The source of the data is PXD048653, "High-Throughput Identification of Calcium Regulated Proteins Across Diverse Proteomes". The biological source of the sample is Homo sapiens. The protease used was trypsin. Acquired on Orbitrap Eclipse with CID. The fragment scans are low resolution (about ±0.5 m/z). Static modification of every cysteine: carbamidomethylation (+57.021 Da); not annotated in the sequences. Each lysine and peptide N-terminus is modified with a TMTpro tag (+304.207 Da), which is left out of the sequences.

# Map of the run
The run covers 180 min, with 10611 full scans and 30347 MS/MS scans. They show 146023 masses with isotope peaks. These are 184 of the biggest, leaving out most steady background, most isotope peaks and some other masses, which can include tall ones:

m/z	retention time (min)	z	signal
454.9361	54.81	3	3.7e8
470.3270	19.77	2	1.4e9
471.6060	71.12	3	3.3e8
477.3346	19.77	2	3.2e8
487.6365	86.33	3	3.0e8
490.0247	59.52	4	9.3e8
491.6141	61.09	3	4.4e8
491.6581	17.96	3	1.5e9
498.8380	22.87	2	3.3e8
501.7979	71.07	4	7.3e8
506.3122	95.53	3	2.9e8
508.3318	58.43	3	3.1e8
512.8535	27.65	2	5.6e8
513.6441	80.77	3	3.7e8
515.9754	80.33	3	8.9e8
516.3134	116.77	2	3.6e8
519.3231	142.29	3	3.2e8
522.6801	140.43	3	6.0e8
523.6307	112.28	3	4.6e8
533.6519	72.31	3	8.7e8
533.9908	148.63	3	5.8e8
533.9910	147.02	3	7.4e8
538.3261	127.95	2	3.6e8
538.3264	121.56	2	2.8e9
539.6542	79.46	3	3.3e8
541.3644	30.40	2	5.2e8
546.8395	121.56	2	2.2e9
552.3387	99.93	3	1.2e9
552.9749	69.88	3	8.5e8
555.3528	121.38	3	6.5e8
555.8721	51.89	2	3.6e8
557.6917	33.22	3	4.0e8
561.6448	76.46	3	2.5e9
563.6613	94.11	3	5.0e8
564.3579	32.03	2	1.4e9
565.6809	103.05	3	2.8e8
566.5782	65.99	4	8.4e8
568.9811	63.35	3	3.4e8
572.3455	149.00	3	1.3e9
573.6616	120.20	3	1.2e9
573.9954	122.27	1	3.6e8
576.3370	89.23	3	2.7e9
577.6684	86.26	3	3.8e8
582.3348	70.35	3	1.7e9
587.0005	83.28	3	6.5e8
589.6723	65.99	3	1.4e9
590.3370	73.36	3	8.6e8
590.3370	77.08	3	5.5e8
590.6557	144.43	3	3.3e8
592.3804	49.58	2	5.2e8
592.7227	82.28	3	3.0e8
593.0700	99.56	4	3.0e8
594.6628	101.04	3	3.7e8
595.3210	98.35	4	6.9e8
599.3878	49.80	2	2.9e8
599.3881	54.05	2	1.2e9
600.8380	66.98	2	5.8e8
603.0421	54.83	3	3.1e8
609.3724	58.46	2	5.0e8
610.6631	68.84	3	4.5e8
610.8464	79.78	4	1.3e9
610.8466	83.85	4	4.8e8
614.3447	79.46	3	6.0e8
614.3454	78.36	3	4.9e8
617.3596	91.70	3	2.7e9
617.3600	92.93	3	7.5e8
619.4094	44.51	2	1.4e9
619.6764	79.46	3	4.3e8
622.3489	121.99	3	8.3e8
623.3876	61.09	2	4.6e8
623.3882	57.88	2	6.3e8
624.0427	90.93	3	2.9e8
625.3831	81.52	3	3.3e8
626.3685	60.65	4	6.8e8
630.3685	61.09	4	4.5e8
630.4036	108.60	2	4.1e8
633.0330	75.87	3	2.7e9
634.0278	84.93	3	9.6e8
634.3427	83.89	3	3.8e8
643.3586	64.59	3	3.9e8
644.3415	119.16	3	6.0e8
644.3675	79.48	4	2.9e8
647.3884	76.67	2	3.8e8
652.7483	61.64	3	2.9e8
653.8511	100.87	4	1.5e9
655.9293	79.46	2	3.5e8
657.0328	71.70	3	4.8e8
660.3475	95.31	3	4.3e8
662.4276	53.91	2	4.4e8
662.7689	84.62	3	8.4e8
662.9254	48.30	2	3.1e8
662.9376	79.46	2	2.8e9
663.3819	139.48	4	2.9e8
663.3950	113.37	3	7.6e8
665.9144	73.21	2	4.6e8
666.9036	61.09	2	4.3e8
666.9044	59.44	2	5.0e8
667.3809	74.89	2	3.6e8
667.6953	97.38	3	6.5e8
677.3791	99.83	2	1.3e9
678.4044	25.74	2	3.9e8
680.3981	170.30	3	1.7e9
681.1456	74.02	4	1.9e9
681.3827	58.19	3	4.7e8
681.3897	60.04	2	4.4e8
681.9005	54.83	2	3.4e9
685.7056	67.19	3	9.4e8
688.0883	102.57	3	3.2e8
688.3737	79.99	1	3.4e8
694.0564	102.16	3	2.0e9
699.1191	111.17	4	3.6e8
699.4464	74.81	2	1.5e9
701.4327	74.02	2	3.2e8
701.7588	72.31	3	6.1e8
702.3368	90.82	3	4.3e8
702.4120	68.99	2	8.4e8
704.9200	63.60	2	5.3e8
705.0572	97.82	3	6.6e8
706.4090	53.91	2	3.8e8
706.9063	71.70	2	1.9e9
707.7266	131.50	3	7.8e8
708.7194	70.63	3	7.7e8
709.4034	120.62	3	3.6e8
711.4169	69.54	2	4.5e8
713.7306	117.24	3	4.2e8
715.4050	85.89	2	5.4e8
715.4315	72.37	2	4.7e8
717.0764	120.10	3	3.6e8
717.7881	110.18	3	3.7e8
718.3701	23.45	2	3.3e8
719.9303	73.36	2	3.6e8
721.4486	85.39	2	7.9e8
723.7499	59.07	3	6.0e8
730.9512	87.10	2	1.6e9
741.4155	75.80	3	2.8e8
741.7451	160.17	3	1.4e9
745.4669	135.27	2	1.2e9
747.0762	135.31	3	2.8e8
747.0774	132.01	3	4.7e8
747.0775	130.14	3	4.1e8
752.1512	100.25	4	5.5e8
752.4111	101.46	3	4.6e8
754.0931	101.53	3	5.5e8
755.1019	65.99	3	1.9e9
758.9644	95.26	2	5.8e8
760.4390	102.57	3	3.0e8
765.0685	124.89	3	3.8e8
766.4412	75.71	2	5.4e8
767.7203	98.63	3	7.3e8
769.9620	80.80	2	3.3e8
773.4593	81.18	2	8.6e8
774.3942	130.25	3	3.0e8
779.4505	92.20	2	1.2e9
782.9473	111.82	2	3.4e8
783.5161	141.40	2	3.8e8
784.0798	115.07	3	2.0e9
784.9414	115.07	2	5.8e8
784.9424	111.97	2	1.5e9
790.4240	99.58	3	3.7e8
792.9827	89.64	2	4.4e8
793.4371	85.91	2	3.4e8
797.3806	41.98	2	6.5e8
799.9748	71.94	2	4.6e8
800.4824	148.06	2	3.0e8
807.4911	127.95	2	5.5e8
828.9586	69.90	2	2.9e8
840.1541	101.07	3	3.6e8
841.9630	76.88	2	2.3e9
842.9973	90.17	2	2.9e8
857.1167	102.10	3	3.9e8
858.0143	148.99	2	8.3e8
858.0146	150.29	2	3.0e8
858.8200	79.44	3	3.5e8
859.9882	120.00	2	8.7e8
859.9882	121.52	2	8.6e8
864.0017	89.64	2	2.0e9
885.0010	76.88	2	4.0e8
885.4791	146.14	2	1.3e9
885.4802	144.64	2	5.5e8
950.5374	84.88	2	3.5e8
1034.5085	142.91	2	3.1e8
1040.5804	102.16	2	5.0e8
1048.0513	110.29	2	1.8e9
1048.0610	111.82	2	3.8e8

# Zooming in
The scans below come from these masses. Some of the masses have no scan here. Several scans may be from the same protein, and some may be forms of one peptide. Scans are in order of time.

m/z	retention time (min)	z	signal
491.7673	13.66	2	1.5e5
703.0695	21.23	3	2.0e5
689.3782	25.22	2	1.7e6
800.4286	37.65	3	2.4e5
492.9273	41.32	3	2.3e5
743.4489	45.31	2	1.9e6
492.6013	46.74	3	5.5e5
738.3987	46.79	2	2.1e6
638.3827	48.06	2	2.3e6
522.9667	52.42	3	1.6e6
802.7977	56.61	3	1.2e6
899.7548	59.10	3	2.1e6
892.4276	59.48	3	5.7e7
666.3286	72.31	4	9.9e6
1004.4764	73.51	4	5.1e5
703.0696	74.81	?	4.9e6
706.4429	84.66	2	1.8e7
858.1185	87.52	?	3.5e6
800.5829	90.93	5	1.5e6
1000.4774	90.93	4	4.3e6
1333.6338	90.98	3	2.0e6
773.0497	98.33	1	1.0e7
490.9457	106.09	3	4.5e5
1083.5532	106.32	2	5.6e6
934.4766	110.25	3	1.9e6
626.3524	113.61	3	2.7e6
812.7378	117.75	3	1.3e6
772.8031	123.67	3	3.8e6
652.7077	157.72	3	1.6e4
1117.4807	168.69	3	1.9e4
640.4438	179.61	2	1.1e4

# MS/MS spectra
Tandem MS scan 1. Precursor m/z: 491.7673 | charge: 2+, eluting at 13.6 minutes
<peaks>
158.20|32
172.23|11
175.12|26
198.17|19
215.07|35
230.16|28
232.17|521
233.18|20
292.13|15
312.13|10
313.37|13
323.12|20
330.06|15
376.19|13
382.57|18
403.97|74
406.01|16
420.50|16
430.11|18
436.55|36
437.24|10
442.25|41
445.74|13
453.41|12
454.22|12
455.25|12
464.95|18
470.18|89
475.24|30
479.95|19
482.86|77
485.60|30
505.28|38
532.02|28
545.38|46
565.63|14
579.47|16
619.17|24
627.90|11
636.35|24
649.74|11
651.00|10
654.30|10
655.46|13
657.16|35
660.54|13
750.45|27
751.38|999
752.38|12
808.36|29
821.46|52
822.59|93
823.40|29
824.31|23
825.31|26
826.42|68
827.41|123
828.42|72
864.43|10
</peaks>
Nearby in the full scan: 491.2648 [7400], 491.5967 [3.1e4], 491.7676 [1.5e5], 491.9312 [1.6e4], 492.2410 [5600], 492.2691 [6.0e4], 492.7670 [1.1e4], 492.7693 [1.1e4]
Best hit: not identified

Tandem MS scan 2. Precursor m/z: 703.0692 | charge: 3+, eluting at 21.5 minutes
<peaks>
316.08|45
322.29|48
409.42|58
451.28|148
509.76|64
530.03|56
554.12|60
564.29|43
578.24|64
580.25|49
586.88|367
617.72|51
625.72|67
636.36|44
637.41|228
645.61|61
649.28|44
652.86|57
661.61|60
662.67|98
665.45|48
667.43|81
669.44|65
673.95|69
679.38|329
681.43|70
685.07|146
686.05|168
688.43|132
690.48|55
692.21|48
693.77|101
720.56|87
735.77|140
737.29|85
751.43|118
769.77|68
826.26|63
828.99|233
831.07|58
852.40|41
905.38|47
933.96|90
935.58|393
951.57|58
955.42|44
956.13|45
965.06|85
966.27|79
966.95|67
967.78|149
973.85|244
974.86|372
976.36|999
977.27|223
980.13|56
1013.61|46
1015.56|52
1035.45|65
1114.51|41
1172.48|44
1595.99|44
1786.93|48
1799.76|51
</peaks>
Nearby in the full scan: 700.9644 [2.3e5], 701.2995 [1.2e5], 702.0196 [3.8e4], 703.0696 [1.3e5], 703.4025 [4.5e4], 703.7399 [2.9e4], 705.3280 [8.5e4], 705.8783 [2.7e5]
Best hit: KYGTNPSNGEK (very high, 99%)
Protein: RING-type E3 ubiquitin-protein ligase PPIL2 (PPIL2, Q13356)
Assigned peaks:
| m/z | ion |
|---|---|
| 451.28 | y1 |
| 580.25 | y2 |
| 637.41 | y3 |
| 751.43 | y4 |
| 935.58 | y6 |
| 686.05 | y10^2 |
| 530.03 | b4^2 |
| 586.88 | b5^2 |
| 679.38 | b7^2 |
| 735.77 | b8^2 |
| 828.99 | b10^2 |

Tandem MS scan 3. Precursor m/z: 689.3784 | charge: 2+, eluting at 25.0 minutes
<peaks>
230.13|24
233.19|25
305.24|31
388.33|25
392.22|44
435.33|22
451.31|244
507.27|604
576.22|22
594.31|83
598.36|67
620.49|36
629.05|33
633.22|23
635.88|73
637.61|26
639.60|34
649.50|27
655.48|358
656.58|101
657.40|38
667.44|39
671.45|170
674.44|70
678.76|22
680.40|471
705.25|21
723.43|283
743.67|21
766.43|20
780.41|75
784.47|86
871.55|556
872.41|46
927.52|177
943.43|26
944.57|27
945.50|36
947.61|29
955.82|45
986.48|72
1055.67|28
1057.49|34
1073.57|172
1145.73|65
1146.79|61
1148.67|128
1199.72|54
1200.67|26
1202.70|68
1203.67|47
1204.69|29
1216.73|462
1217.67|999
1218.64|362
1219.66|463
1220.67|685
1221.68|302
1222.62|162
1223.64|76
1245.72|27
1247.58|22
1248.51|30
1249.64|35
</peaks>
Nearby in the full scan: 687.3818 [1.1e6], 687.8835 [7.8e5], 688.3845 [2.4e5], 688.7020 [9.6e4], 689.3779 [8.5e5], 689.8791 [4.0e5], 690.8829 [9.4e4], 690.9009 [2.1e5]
Best hit: SDSEGFK (very high, 99%)
Protein: Splicing factor, proline- and glutamine-rich (SFPQ, P23246)
Assigned peaks:
| m/z | ion |
|---|---|
| 451.31 | y1 |
| 598.36 | y2 |
| 655.48 | y3 |
| 784.47 | y4 |
| 871.55 | y5 |
| 986.48 | y6 |
| 392.22 | b1 |
| 507.27 | b2 |
| 594.31 | b3 |
| 723.43 | b4 |
| 780.41 | b5 |
| 927.52 | b6 |
| 766.43 | y4-H2O |
| 680.40 | prec-H2O^2 |
| 656.58 | y3+i |
| 872.41 | y5+i |

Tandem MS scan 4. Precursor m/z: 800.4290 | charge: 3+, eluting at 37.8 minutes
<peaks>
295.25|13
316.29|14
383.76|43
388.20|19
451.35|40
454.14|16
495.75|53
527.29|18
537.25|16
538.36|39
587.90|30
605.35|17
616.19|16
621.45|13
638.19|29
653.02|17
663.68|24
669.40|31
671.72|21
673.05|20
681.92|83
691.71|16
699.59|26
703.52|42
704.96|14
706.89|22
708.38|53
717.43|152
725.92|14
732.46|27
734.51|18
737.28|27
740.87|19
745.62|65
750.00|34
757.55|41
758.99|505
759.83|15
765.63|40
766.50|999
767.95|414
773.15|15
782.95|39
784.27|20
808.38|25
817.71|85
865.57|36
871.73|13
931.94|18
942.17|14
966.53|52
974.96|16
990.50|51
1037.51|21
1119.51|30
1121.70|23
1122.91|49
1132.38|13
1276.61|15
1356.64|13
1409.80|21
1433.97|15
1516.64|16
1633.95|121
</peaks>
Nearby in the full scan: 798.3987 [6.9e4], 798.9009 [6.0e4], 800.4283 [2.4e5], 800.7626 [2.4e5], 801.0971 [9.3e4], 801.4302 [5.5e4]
Best hit: RAAEEEPSTSATVPMSK (very high, 99%)
Protein: RING-type E3 ubiquitin-protein ligase PPIL2 (PPIL2, Q13356)
Assigned peaks:
| m/z | ion |
|---|---|
| 451.35 | y1 |
| 538.36 | y2 |
| 669.40 | y3 |
| 766.50 | y4 |
| 383.76 | y4^2 |
| 865.57 | y5 |
| 966.53 | y6 |
| 1037.51 | y7 |
| 1409.80 | y11 |
| 732.46 | b4 |
| 990.50 | b6 |
| 495.75 | b6^2 |
| 587.90 | b8^2 |
| 681.92 | b10^2 |
| 717.43 | b11^2 |
| 767.95 | b12^2 |
| 1633.95 | b13 |
| 817.71 | b13^2 |
| 673.05 | b10-H2O^2 |
| 708.38 | b11-H2O^2 |
| 758.99 | b12-H2O^2 |

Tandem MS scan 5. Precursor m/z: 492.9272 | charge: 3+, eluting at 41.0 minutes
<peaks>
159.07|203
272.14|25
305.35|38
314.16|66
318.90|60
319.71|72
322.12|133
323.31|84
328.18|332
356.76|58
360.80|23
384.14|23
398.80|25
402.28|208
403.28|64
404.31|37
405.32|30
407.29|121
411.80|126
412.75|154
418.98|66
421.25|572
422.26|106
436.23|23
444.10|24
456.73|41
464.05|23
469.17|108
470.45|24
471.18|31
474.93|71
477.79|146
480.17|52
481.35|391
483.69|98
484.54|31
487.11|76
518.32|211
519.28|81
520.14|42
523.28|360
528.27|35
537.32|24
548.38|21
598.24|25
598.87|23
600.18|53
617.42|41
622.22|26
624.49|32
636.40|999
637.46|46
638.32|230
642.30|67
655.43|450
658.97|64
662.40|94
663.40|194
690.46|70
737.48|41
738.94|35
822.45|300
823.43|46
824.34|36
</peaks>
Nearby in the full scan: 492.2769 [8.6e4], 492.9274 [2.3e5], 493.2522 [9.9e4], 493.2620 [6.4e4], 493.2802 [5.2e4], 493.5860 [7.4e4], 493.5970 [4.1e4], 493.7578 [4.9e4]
Best hit: VNHWLTCSR (very high, 99%)
Protein: Unconventional myosin-VI (MYO6, Q9UM54)
Assigned peaks:
| m/z | ion |
|---|---|
| 422.26 | y3 |
| 523.28 | y4 |
| 636.40 | y5 |
| 318.90 | y5^2 |
| 822.45 | y6 |
| 411.80 | y6^2 |
| 537.32 | y8^2 |
| 518.32 | b2 |
| 655.43 | b3 |
| 328.18 | b3^2 |
| 421.25 | b4^2 |
| 477.79 | b5^2 |
| 638.32 | b3-NH3 |
| 159.07 | immonium W |
| 519.28 | b2+i |
| 823.43 | y6+i |

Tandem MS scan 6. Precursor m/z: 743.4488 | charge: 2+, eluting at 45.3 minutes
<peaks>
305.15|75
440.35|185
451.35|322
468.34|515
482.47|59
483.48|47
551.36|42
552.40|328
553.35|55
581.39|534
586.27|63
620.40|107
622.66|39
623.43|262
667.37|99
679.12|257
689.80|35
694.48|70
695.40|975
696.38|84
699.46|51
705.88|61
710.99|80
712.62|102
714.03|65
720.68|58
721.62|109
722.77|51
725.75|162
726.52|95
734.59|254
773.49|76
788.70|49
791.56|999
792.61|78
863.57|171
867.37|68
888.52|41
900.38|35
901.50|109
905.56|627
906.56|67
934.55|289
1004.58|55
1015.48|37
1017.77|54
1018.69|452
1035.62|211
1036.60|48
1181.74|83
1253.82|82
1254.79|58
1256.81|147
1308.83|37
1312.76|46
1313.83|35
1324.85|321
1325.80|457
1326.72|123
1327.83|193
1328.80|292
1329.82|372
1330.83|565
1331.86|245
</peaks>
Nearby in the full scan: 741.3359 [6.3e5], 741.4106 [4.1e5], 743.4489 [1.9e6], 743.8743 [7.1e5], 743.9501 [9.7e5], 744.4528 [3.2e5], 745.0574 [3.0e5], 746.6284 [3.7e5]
Best hit: YINPAATK (very high, 99%)
Protein: RING-type E3 ubiquitin-protein ligase PPIL2 (PPIL2, Q13356)
Assigned peaks:
| m/z | ion |
|---|---|
| 451.35 | y1 |
| 552.40 | y2 |
| 623.43 | y3 |
| 694.48 | y4 |
| 791.56 | y5 |
| 905.56 | y6 |
| 1018.69 | y7 |
| 468.34 | b1 |
| 581.39 | b2 |
| 695.40 | b3 |
| 863.57 | b5 |
| 934.55 | b6 |
| 1035.62 | b7 |
| 773.49 | y5-H2O |
| 888.52 | y6-NH3 |
| 440.35 | a1 |
| 667.37 | a3 |
| 734.59 | prec-H2O^2 |
| 696.38 | b3+i |
| 1036.60 | b7+i |

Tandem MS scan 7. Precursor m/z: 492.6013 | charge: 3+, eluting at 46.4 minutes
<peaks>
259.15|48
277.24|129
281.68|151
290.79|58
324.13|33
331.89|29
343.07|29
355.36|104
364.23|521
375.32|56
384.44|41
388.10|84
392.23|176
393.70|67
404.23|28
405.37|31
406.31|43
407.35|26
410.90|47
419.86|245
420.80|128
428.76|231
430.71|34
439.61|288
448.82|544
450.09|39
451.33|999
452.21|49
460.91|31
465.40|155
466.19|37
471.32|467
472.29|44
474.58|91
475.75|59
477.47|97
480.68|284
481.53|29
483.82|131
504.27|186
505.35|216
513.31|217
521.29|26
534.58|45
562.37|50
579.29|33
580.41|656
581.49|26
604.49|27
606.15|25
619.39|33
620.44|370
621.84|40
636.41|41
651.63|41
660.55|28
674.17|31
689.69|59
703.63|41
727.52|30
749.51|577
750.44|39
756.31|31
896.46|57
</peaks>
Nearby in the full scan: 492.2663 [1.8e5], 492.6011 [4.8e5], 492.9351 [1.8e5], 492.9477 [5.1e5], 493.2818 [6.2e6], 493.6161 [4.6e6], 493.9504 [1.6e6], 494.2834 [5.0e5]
Best hit: SLDEM(+15.99)EK (very high, 98%)
Protein: Splicing factor, proline- and glutamine-rich (SFPQ, P23246)
Assigned peaks:
| m/z | ion |
|---|---|
| 451.33 | y1 |
| 580.41 | y2 |
| 727.52 | y3 |
| 428.76 | y4^2 |
| 392.23 | b1 |
| 505.35 | b2 |
| 620.44 | b3 |
| 749.51 | b4 |
| 896.46 | b5 |
| 448.82 | b5^2 |
| 513.31 | b6^2 |
| 562.37 | y2-H2O |
| 419.86 | y4-H2O^2 |
| 504.27 | b6-H2O^2 |
| 364.23 | a1 or y3^2 |
| 477.47 | y5-H2O^2 or a2 |
| 452.21 | y1+i |
| 581.49 | y2+i |
| 750.44 | b4+i |

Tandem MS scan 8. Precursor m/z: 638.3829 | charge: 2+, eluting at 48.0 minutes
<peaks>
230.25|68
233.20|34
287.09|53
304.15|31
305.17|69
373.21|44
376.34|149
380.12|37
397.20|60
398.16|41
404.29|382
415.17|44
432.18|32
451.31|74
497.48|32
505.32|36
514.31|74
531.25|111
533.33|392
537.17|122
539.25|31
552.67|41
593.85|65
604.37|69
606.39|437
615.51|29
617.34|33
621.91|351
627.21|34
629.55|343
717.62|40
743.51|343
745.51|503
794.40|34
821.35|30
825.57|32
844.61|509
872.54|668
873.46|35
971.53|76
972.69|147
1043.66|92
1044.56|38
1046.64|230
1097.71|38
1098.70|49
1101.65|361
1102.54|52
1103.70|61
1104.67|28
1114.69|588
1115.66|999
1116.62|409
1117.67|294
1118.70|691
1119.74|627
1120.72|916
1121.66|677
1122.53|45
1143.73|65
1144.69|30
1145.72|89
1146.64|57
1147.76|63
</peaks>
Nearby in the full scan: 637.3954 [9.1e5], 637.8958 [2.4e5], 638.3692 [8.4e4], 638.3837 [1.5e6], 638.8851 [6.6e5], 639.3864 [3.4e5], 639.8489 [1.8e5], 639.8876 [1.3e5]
Best hit: VEVIVQER (very high, 98%)
Protein: Coiled-coil domain-containing protein 174 (CCDC174, Q6PII3)
Assigned peaks:
| m/z | ion |
|---|---|
| 304.15 | y2 |
| 432.18 | y3 |
| 531.25 | y4 |
| 743.51 | y6 |
| 872.54 | y7 |
| 404.29 | b1 |
| 533.33 | b2 |
| 745.51 | b4 |
| 844.61 | b5 |
| 972.69 | b6 |
| 1101.65 | b7 |
| 287.09 | y2-NH3 |
| 415.17 | y3-NH3 |
| 514.31 | y4-NH3 |
| 376.34 | a1 |
| 505.32 | a2 |
| 604.37 | a3 |
| 629.55 | prec-H2O^2 |
| 873.46 | y7+i |
| 1102.54 | b7+i |

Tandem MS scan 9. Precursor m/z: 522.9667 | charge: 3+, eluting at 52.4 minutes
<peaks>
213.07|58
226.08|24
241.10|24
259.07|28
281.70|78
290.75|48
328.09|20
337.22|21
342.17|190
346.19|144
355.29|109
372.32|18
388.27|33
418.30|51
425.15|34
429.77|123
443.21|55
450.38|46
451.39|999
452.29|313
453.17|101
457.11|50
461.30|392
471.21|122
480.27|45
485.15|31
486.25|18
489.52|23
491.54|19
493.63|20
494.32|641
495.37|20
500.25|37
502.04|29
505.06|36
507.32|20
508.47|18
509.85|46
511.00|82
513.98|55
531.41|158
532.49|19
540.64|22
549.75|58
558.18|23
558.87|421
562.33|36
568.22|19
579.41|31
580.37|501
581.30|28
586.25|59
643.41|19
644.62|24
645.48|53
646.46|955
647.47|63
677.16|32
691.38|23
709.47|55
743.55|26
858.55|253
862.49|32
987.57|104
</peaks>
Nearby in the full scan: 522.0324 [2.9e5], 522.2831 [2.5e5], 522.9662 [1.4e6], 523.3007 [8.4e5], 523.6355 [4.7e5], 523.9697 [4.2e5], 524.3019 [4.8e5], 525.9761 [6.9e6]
Best hit: IIDPDEEK (very high, 99%)
Protein: RING-type E3 ubiquitin-protein ligase PPIL2 (PPIL2, Q13356)
Assigned peaks:
| m/z | ion |
|---|---|
| 451.39 | y1 |
| 580.37 | y2 |
| 290.75 | y2^2 |
| 709.47 | y3 |
| 355.29 | y3^2 |
| 461.30 | y5^2 |
| 418.30 | b1 |
| 531.41 | b2 |
| 646.46 | b3 |
| 743.55 | b4 |
| 858.55 | b5 |
| 429.77 | b5^2 |
| 987.57 | b6 |
| 494.32 | b6^2 |
| 558.87 | b7^2 |
| 452.29 | y1+i |
| 532.49 | b2+i |
| 581.30 | y2+i |
| 647.47 | b3+i |

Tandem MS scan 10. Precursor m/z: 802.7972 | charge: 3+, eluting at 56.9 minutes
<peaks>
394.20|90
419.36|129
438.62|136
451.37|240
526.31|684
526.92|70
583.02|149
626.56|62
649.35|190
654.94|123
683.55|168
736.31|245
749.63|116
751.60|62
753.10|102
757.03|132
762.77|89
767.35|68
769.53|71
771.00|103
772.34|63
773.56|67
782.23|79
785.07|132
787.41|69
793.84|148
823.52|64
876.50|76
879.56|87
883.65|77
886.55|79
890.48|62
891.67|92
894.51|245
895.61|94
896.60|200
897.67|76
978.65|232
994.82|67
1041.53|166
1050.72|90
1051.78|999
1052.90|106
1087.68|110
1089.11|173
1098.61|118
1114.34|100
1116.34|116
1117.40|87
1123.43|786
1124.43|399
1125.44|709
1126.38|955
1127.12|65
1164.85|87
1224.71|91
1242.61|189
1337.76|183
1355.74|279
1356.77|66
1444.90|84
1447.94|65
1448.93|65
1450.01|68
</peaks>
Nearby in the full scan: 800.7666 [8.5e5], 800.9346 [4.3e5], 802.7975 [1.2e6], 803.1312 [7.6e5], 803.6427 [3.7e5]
Best hit: NTESSAFGGSLPAKK (very high, 99%)
Protein: HAUS augmin-like complex subunit 6 (HAUS6, Q7Z4H7)
Assigned peaks:
| m/z | ion |
|---|---|
| 451.37 | y1 |
| 883.65 | y2 |
| 1051.78 | y4 |
| 526.31 | y4^2 |
| 1164.85 | y5 |
| 583.02 | y5^2 |
| 626.56 | y6^2 |
| 654.94 | y7^2 |
| 683.55 | y8^2 |
| 757.03 | y9^2 |
| 879.56 | y12^2 |
| 994.82 | y14^2 |
| 419.36 | b1 |
| 649.35 | b3 |
| 736.31 | b4 |
| 823.52 | b5 |
| 894.51 | b6 |
| 1041.53 | b7 |
| 1098.61 | b8 |
| 1242.61 | b10 |
| 1355.74 | b11 |
| 762.77 | b13^2 |
| 978.65 | b14^2 |
| 876.50 | b6-H2O |
| 1337.76 | b11-H2O |
| 895.61 | b6+i |
| 1052.90 | y4+i |
| 1356.77 | b11+i |

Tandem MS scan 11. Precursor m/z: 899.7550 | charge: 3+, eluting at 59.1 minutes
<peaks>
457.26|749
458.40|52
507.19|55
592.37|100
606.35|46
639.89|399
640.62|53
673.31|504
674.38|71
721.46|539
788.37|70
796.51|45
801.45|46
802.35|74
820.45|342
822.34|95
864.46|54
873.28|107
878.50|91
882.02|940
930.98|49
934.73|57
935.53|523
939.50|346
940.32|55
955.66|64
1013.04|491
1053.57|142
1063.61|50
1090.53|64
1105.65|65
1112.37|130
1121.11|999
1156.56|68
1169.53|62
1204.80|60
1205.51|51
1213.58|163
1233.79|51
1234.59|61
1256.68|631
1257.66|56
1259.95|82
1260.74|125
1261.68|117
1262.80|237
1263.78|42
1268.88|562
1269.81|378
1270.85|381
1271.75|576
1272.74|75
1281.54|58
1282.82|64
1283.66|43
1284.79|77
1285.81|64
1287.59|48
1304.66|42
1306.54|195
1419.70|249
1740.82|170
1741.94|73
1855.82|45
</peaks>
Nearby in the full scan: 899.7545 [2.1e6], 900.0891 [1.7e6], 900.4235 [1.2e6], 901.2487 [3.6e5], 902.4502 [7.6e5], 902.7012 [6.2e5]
Best hit: GTELDDGIQADSGPINDTDANPR with a sodium ion in place of a proton (+21.982 Da); the site is not settled (high, 90%)
Protein: Caspase-7 (CASP7, P55210)
Assigned peaks:
| m/z | ion |
|---|---|
| 457.26 | y4 |
| 673.31 | y6 |
| 788.37 | y7 |
| 1169.53 | y11 |
| 1256.68 | y12 |
| 882.02 | y17^2 |
| 939.50 | y18^2 |
| 1053.57 | y20^2 |
| 592.37 | b3 |
| 820.45 | b5 |
| 935.53 | b6 |
| 1105.65 | b8 |
| 1304.66 | b10 |
| 721.46 | b11^2 |
| 955.66 | b16^2 |
| 1013.04 | b17^2 |
| 1063.61 | b18^2 |
| 1121.11 | b19^2 |
| 1156.56 | b20^2 |
| 1213.58 | b21^2 |
| 802.35 | b5-H2O |
| 1287.59 | b10-NH3 |
| 873.28 | y17-H2O^2 or y17-NH3^2 |
| 458.40 | y4+i |
| 674.38 | y6+i |
| 1257.66 | y12+i |

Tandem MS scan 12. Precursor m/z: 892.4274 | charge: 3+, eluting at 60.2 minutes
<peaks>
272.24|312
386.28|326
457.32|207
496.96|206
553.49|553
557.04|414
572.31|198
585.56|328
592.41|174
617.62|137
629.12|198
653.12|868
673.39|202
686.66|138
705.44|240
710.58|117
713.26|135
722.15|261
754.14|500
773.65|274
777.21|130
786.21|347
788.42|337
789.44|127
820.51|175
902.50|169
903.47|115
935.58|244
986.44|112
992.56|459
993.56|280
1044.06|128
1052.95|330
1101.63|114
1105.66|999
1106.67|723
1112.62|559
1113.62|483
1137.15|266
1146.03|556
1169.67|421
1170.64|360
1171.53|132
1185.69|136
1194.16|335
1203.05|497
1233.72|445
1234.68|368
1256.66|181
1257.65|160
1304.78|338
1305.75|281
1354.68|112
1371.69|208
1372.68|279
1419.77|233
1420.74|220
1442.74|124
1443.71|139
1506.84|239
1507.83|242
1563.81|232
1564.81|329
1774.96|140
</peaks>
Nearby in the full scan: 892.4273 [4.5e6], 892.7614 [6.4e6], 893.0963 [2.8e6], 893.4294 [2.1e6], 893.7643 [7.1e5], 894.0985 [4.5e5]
Against scan 11, this peptide measures about 21.98 Da lighter. Shared peaks include scan 11's b6, b8, b10, y4, y6, y7, y11 and y12. Shifted by that mass, divided by the ion's charge: that scan's b11^2 to 710.58, b18^2 to 1052.95, b20^2 to 1146.03, b21^2 to 1203.05.
Best hit: GTELDDGIQADSGPINDTDANPR (very high, 99%)
Protein: Caspase-7 (CASP7, P55210)
Assigned peaks:
| m/z | ion |
|---|---|
| 272.24 | y2 |
| 386.28 | y3 |
| 457.32 | y4 |
| 572.31 | y5 |
| 673.39 | y6 |
| 788.42 | y7 |
| 902.50 | y8 |
| 1112.62 | y10 |
| 557.04 | y10^2 |
| 1169.67 | y11 |
| 585.56 | y11^2 |
| 1256.66 | y12 |
| 629.12 | y12^2 |
| 1371.69 | y13 |
| 686.66 | y13^2 |
| 1442.74 | y14 |
| 722.15 | y14^2 |
| 786.21 | y15^2 |
| 592.41 | b3 |
| 705.44 | b4 |
| 820.51 | b5 |
| 935.58 | b6 |
| 992.56 | b7 |
| 496.96 | b7^2 |
| 1105.66 | b8 |
| 553.49 | b8^2 |
| 1233.72 | b9 |
| 617.62 | b9^2 |
| 1304.78 | b10 |
| 1419.77 | b11 |
| 710.58 | b11^2 |
| 1506.84 | b12 |
| 754.14 | b12^2 |
| 1563.81 | b13 |
| 1052.95 | b18^2 |
| 1146.03 | b20^2 |
| 1203.05 | b21^2 |
| 1354.68 | y13-NH3 |
| 773.65 | b13-H2O^2 |
| 789.44 | y7+i |
| 903.47 | y8+i |
| 993.56 | b7+i |
| 1106.67 | b8+i |
| 1113.62 | y10+i |
| 1170.64 | y11+i |
| 1234.68 | b9+i |
| 1257.65 | y12+i |
| 1305.75 | b10+i |
| 1420.74 | b11+i |
| 1443.71 | y14+i |
| 1507.83 | b12+i |

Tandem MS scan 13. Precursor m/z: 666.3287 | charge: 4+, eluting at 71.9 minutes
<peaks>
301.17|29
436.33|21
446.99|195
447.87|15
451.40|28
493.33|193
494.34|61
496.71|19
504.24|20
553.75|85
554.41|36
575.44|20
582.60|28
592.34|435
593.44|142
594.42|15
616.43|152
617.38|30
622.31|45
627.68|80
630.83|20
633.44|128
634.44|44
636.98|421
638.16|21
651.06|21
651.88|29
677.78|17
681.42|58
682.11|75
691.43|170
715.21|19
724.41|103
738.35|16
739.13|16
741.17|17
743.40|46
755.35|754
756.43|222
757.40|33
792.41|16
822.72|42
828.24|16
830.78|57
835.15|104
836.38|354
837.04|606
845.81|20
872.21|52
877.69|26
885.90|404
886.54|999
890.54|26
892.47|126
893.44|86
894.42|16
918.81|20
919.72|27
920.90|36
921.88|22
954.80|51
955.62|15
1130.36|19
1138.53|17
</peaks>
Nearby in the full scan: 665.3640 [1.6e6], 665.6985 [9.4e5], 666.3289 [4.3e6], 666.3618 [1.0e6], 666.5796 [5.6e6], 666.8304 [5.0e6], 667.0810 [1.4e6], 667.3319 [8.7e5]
Best hit: VNDQEGREEFYVHYVGFNR (very high, 99%)
Protein: Histone acetyltransferase KAT8 (KAT8, Q9H7Z6)
Assigned peaks:
| m/z | ion |
|---|---|
| 436.33 | y3 |
| 493.33 | y4 |
| 592.34 | y5 |
| 755.35 | y6 |
| 892.47 | y7 |
| 446.99 | y7^2 |
| 633.44 | b3 |
| 890.54 | b5 |
| 681.42 | b9^2 |
| 836.38 | b11^2 |
| 885.90 | b12^2 |
| 636.98 | b13^3 |
| 691.43 | b14^3 |
| 724.41 | b15^3 |
| 616.43 | b3-NH3 |
| 494.34 | y4+i |
| 593.44 | y5+i |
| 617.38 | b3-NH3+i |
| 634.44 | b3+i |
| 756.43 | y6+i |
| 893.44 | y7+i |

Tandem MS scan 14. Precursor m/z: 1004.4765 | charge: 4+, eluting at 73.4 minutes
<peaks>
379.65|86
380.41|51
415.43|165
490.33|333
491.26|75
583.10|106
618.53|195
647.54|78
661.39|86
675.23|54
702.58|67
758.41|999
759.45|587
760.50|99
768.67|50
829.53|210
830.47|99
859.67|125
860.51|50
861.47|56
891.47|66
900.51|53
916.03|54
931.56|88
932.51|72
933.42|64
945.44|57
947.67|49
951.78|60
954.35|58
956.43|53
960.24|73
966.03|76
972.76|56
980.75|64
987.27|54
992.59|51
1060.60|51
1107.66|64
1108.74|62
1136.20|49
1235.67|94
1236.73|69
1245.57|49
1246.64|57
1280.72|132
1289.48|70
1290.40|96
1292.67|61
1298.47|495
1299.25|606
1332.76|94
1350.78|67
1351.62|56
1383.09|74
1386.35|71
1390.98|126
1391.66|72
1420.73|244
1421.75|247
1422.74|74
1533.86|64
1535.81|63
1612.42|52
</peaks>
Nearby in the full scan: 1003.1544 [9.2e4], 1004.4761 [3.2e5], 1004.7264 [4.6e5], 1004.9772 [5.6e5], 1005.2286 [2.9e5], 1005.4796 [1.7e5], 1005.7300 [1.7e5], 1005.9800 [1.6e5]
Best hit: GQPGNAYDGAGQPSAAYLSM(+15.99)SQGAVANANSTPPPYER (high, 90%)
Protein: RNA-binding protein 14 (RBM14, Q96PK6)
Assigned peaks:
| m/z | ion |
|---|---|
| 661.39 | y5 |
| 859.67 | y7 |
| 1060.60 | y9 |
| 1245.57 | y11 |
| 1298.47 | y25^2 |
| 1390.98 | y27^2 |
| 490.33 | b2 |
| 829.53 | b6 |
| 415.43 | b6^2 |
| 992.59 | b7 |
| 1107.66 | b8 |
| 583.10 | b9^2 |
| 1235.67 | b10 |
| 618.53 | b10^2 |
| 1292.67 | b11 |
| 1420.73 | b12 |
| 379.65 | y6^2 or b5^2 |
| 758.41 | y6 or b5 |
| 491.26 | b2+i |
| 830.47 | b6+i |
| 860.51 | y7+i |
| 1421.75 | b12+i |

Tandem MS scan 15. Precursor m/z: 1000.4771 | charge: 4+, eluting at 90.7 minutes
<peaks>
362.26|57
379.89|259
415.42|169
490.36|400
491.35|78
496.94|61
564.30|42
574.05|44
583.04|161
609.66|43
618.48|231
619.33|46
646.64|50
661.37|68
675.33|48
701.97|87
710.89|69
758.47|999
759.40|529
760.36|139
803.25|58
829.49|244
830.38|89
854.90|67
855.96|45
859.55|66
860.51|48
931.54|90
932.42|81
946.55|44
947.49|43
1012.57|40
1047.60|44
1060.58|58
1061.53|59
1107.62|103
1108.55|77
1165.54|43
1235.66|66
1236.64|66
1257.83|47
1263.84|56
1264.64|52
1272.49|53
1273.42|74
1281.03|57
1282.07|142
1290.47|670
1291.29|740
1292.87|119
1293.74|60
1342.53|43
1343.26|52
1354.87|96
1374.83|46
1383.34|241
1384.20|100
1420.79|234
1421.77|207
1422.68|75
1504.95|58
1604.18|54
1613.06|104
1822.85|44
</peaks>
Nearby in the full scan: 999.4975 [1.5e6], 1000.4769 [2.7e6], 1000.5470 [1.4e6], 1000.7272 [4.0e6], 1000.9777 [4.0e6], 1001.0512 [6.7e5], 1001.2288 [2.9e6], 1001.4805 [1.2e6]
Compared with scan 14, the neutral mass is about 16.00 Da lighter. The peaks in common include scan 14's b8, b9^2, b10, b10^2, b12, y5, y7 and y9. Shifted by that mass, divided by the ion's charge: scan 14's y25^2 to 1290.47.
Best hit: GQPGNAYDGAGQPSAAYLSMSQGAVANANSTPPPYER (high, 90%)
Protein: RNA-binding protein 14 (RBM14, Q96PK6)
Assigned peaks:
| m/z | ion |
|---|---|
| 564.30 | y4 |
| 661.37 | y5 |
| 859.55 | y7 |
| 946.55 | y8 |
| 1060.58 | y9 |
| 1290.47 | y25^2 |
| 362.26 | b1 |
| 490.36 | b2 |
| 829.49 | b6 |
| 415.42 | b6^2 |
| 1107.62 | b8 |
| 583.04 | b9^2 |
| 1235.66 | b10 |
| 618.48 | b10^2 |
| 1420.79 | b12 |
| 1292.87 | b24^2 |
| 379.89 | y6^2 or b5^2 |
| 758.47 | y6 or b5 |
| 491.35 | b2+i |
| 830.38 | b6+i |
| 1108.55 | b8+i |
| 1421.77 | b12+i |

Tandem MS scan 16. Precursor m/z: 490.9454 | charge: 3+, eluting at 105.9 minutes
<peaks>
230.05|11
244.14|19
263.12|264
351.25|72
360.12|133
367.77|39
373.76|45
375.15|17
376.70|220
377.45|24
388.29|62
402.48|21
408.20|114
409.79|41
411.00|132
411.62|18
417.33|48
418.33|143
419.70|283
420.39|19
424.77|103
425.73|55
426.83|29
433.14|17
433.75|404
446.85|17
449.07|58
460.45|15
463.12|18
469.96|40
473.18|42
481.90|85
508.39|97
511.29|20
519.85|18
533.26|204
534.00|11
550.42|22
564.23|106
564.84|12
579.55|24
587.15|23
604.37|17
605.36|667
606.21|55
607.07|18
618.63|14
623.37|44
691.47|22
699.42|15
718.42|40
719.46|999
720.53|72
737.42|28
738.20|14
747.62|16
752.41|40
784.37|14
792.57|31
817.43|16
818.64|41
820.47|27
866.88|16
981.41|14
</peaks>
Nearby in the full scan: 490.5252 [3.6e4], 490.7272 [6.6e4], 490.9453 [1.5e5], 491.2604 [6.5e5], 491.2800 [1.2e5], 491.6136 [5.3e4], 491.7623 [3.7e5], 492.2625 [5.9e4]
Best hit: no peptide assigned

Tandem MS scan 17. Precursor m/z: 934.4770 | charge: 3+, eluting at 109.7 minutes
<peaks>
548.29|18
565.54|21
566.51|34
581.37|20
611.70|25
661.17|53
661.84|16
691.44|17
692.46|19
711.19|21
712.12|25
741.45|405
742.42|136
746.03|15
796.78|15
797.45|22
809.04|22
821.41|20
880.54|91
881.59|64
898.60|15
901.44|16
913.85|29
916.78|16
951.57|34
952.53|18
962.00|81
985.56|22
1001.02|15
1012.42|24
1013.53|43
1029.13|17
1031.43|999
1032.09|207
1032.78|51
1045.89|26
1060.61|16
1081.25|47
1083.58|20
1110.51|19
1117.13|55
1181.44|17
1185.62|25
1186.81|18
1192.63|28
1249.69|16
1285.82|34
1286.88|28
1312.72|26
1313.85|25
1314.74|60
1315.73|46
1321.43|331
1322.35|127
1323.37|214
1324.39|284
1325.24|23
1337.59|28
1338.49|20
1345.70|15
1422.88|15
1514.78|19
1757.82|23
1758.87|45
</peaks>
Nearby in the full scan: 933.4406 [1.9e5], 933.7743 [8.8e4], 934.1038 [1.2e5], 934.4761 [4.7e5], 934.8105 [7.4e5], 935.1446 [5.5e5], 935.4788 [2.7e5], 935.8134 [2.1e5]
Best hit: GTYDFRPFPACSFAPAAAPQAVR (high, 90%)
Protein: Probable inactive tRNA-specific adenosine deaminase-like protein 3 (ADAT3, Q96EY9)
Assigned peaks:
| m/z | ion |
|---|---|
| 880.54 | y9 |
| 951.57 | y10 |
| 1185.62 | y12 |
| 1345.70 | y13 |
| 1757.82 | y17 |
| 1031.43 | y19^2 |
| 741.45 | b4 |
| 809.04 | b11^2 |
| 1045.89 | b16^2 |
| 1081.25 | b17^2 |
| 742.42 | b4+i |
| 881.59 | y9+i |
| 952.53 | y10+i |
| 1186.81 | y12+i |

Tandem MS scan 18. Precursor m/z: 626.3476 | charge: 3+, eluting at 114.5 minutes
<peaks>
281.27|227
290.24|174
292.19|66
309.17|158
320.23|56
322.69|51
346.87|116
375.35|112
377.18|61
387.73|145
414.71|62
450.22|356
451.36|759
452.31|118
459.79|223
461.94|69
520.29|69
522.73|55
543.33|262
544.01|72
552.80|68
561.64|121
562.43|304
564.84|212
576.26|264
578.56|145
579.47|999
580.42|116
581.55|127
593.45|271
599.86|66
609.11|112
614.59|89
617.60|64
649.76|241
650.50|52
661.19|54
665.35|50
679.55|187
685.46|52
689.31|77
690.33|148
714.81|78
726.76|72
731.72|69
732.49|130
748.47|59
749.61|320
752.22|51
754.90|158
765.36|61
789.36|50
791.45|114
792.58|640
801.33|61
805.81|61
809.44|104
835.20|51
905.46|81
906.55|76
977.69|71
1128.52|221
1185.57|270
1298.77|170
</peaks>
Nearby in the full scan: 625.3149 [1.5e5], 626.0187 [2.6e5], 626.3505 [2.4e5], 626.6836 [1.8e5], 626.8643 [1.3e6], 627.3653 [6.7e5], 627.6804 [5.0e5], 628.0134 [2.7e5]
Best hit: no reliable match

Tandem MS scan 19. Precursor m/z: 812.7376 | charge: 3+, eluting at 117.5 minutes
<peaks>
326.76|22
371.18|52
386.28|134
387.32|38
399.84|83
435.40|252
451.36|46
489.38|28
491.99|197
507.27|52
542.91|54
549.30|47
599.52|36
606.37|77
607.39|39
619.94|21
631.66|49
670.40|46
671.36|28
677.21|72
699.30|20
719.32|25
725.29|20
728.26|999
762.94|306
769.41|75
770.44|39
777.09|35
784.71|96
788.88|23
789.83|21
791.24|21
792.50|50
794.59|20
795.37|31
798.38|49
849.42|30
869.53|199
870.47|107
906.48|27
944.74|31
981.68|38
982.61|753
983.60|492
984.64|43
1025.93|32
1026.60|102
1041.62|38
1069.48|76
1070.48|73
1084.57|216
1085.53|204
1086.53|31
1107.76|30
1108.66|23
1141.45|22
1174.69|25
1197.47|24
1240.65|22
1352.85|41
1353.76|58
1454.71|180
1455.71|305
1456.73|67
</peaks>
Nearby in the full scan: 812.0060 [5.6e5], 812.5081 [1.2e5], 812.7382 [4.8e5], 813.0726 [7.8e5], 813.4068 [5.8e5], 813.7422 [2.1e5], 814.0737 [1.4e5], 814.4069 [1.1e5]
Best hit: TTYQALPCLPSMYGYPNR (very high, 99%)
Protein: Coatomer subunit alpha (COPA, P53621)
Assigned peaks:
| m/z | ion |
|---|---|
| 386.28 | y3 |
| 549.30 | y4 |
| 606.37 | y5 |
| 769.41 | y6 |
| 1084.57 | y9 |
| 542.91 | y9^2 |
| 599.52 | y10^2 |
| 1454.71 | y12 |
| 728.26 | y12^2 |
| 784.71 | y13^2 |
| 507.27 | b2 |
| 670.40 | b3 |
| 399.84 | b4^2 |
| 869.53 | b5 |
| 435.40 | b5^2 |
| 982.61 | b6 |
| 491.99 | b6^2 |
| 1352.85 | b9 |
| 489.38 | b2-H2O |
| 387.32 | y3+i |
| 607.39 | y5+i |
| 770.44 | y6+i |
| 870.47 | b5+i |
| 983.60 | b6+i |

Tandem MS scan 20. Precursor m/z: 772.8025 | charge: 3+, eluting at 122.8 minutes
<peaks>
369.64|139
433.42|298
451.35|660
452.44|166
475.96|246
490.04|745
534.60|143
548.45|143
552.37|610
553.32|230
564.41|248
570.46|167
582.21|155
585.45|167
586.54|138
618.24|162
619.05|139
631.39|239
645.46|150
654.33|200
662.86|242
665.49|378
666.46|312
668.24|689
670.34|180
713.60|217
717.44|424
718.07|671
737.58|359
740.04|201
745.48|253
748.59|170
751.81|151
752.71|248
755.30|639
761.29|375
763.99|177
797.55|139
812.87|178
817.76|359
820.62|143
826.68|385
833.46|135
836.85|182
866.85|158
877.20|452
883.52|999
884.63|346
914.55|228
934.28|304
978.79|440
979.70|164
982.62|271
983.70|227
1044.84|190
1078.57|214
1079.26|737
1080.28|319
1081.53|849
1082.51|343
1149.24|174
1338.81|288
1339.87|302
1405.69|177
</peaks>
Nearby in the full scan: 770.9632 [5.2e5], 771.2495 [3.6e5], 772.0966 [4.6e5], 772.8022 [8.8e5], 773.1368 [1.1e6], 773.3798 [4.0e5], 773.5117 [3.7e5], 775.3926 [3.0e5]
Best hit: KQIPCVVSMLTK (very high, 99%)
Protein: Caspase-7 (CASP7, P55210)
Assigned peaks:
| m/z | ion |
|---|---|
| 451.35 | y1 |
| 552.37 | y2 |
| 665.49 | y3 |
| 883.52 | y5 |
| 982.62 | y6 |
| 1338.81 | y9 |
| 670.34 | y9^2 |
| 737.58 | b1 |
| 978.79 | b3 |
| 490.04 | b3^2 |
| 668.24 | b6^2 |
| 717.44 | b7^2 |
| 761.29 | b8^2 |
| 826.68 | b9^2 |
| 433.42 | b2^2 or y1-H2O |
| 452.44 | y1+i |
| 553.32 | y2+i |
| 884.63 | y5+i |
| 979.70 | b3+i |
| 1339.87 | y9+i |

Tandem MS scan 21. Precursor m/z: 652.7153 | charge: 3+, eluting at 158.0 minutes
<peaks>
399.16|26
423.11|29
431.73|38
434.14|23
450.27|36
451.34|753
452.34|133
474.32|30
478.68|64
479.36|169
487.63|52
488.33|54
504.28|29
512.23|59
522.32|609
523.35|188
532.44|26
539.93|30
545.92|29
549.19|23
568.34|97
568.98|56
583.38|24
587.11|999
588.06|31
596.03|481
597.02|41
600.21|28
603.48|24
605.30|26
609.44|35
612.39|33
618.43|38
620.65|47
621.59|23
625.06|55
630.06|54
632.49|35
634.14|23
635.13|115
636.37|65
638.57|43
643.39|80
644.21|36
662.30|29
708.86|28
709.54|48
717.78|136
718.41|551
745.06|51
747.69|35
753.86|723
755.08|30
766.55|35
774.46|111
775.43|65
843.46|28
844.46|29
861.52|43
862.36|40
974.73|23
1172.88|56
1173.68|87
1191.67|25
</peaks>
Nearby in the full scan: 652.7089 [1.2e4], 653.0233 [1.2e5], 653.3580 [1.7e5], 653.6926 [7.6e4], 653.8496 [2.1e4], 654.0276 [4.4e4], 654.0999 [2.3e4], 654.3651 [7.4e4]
Best hit: NLEISIDTLMAK (very high, 99%)
Protein: Unconventional myosin-VI (MYO6, Q9UM54)
Assigned peaks:
| m/z | ion |
|---|---|
| 451.34 | y1 |
| 522.32 | y2 |
| 766.55 | y4 |
| 532.44 | b2 |
| 774.46 | b4 |
| 861.52 | b5 |
| 974.73 | b6 |
| 596.03 | b8^2 |
| 717.78 | b10^2 |
| 753.86 | b11^2 |
| 843.46 | b5-H2O |
| 1173.68 | b8-NH3 |
| 587.11 | b8-H2O^2 |
| 643.39 | b3-H2O or b9-H2O^2 |
| 452.34 | y1+i |
| 523.35 | y2+i |
| 775.43 | b4+i |

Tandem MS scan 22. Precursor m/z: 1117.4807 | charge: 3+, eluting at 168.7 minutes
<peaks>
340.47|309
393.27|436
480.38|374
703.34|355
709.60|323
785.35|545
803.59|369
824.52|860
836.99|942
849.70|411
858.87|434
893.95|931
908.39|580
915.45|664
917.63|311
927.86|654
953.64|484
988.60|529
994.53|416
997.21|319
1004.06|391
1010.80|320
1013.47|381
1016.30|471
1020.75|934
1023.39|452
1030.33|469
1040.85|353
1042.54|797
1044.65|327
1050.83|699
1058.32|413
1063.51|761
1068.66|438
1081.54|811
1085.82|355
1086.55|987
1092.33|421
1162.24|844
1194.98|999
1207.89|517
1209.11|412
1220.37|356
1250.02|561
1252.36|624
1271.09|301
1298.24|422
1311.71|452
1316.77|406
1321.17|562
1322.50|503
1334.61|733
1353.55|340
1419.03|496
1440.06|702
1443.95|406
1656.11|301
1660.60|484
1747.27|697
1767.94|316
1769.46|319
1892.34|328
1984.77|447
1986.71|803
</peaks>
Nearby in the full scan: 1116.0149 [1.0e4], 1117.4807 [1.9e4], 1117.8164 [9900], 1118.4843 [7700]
Best hit: no confident match

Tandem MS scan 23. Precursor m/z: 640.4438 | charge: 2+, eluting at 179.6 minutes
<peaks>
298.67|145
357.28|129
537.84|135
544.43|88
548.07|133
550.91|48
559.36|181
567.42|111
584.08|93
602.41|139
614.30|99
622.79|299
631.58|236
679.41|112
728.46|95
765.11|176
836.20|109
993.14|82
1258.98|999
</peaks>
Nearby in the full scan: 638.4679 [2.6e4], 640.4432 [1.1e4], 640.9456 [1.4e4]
Best hit: not identified

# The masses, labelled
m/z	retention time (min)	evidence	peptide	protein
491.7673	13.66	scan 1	unassigned	-
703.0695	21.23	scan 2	KYGTNPSNGEK	PPIL2
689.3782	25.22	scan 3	SDSEGFK	SFPQ
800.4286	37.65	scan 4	RAAEEEPSTSATVPMSK	PPIL2
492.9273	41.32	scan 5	VNHWLTCSR	MYO6
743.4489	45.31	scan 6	YINPAATK	PPIL2
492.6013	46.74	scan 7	SLDEM(+15.99)EK	SFPQ
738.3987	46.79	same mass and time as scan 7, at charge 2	SLDEM(+15.99)EK	SFPQ
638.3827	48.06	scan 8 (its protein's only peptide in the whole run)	VEVIVQER	CCDC174 (rests on one peptide)
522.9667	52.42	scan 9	IIDPDEEK	PPIL2
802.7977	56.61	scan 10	NTESSAFGGSLPAKK	HAUS6
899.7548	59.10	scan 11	GTELDDGIQADSGPINDTDANPR plus a sodium ion in place of a proton (+21.982 Da), site not determined	CASP7
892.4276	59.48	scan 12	GTELDDGIQADSGPINDTDANPR	CASP7
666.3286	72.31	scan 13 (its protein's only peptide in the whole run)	VNDQEGREEFYVHYVGFNR	KAT8 (rests on one peptide)
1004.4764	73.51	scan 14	GQPGNAYDGAGQPSAAYLSM(+15.99)SQGAVANANSTPPPYER	RBM14
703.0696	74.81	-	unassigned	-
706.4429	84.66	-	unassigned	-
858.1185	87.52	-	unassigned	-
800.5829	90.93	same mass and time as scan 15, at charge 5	GQPGNAYDGAGQPSAAYLSMSQGAVANANSTPPPYER	RBM14
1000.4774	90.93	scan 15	GQPGNAYDGAGQPSAAYLSMSQGAVANANSTPPPYER	RBM14
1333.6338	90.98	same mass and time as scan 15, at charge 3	GQPGNAYDGAGQPSAAYLSMSQGAVANANSTPPPYER	RBM14
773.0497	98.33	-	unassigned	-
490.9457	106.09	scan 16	unassigned	-
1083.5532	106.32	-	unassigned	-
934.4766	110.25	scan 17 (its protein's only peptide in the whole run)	GTYDFRPFPACSFAPAAAPQAVR	ADAT3 (rests on one peptide)
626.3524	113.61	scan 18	unassigned	-
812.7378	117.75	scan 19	TTYQALPCLPSMYGYPNR	COPA
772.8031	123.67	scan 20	KQIPCVVSMLTK	CASP7
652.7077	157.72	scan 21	NLEISIDTLMAK	MYO6
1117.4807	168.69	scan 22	unassigned	-
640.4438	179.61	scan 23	unassigned	-

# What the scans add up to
- Scans 2, 4, 6 and 9: 4 peptides of RING-type E3 ubiquitin-protein ligase PPIL2 (PPIL2, Q13356). These scans cover residues 72-82, 181-188 and 483-507 of its 520 residues.
- Scans 3 and 7: 2 peptides of Splicing factor, proline- and glutamine-rich (SFPQ, P23246). These scans cover residues 273-279 and 496-502 of its 707 residues.
- Scans 5 and 21: 2 peptides of Unconventional myosin-VI (MYO6, Q9UM54). These scans cover residues 784-792 and 873-884 of its 1294 residues.
- Scans 11, 12 and 20: 2 peptides of Caspase-7 (CASP7, P55210). These scans cover residues 188-210 and 286-297 of its 303 residues.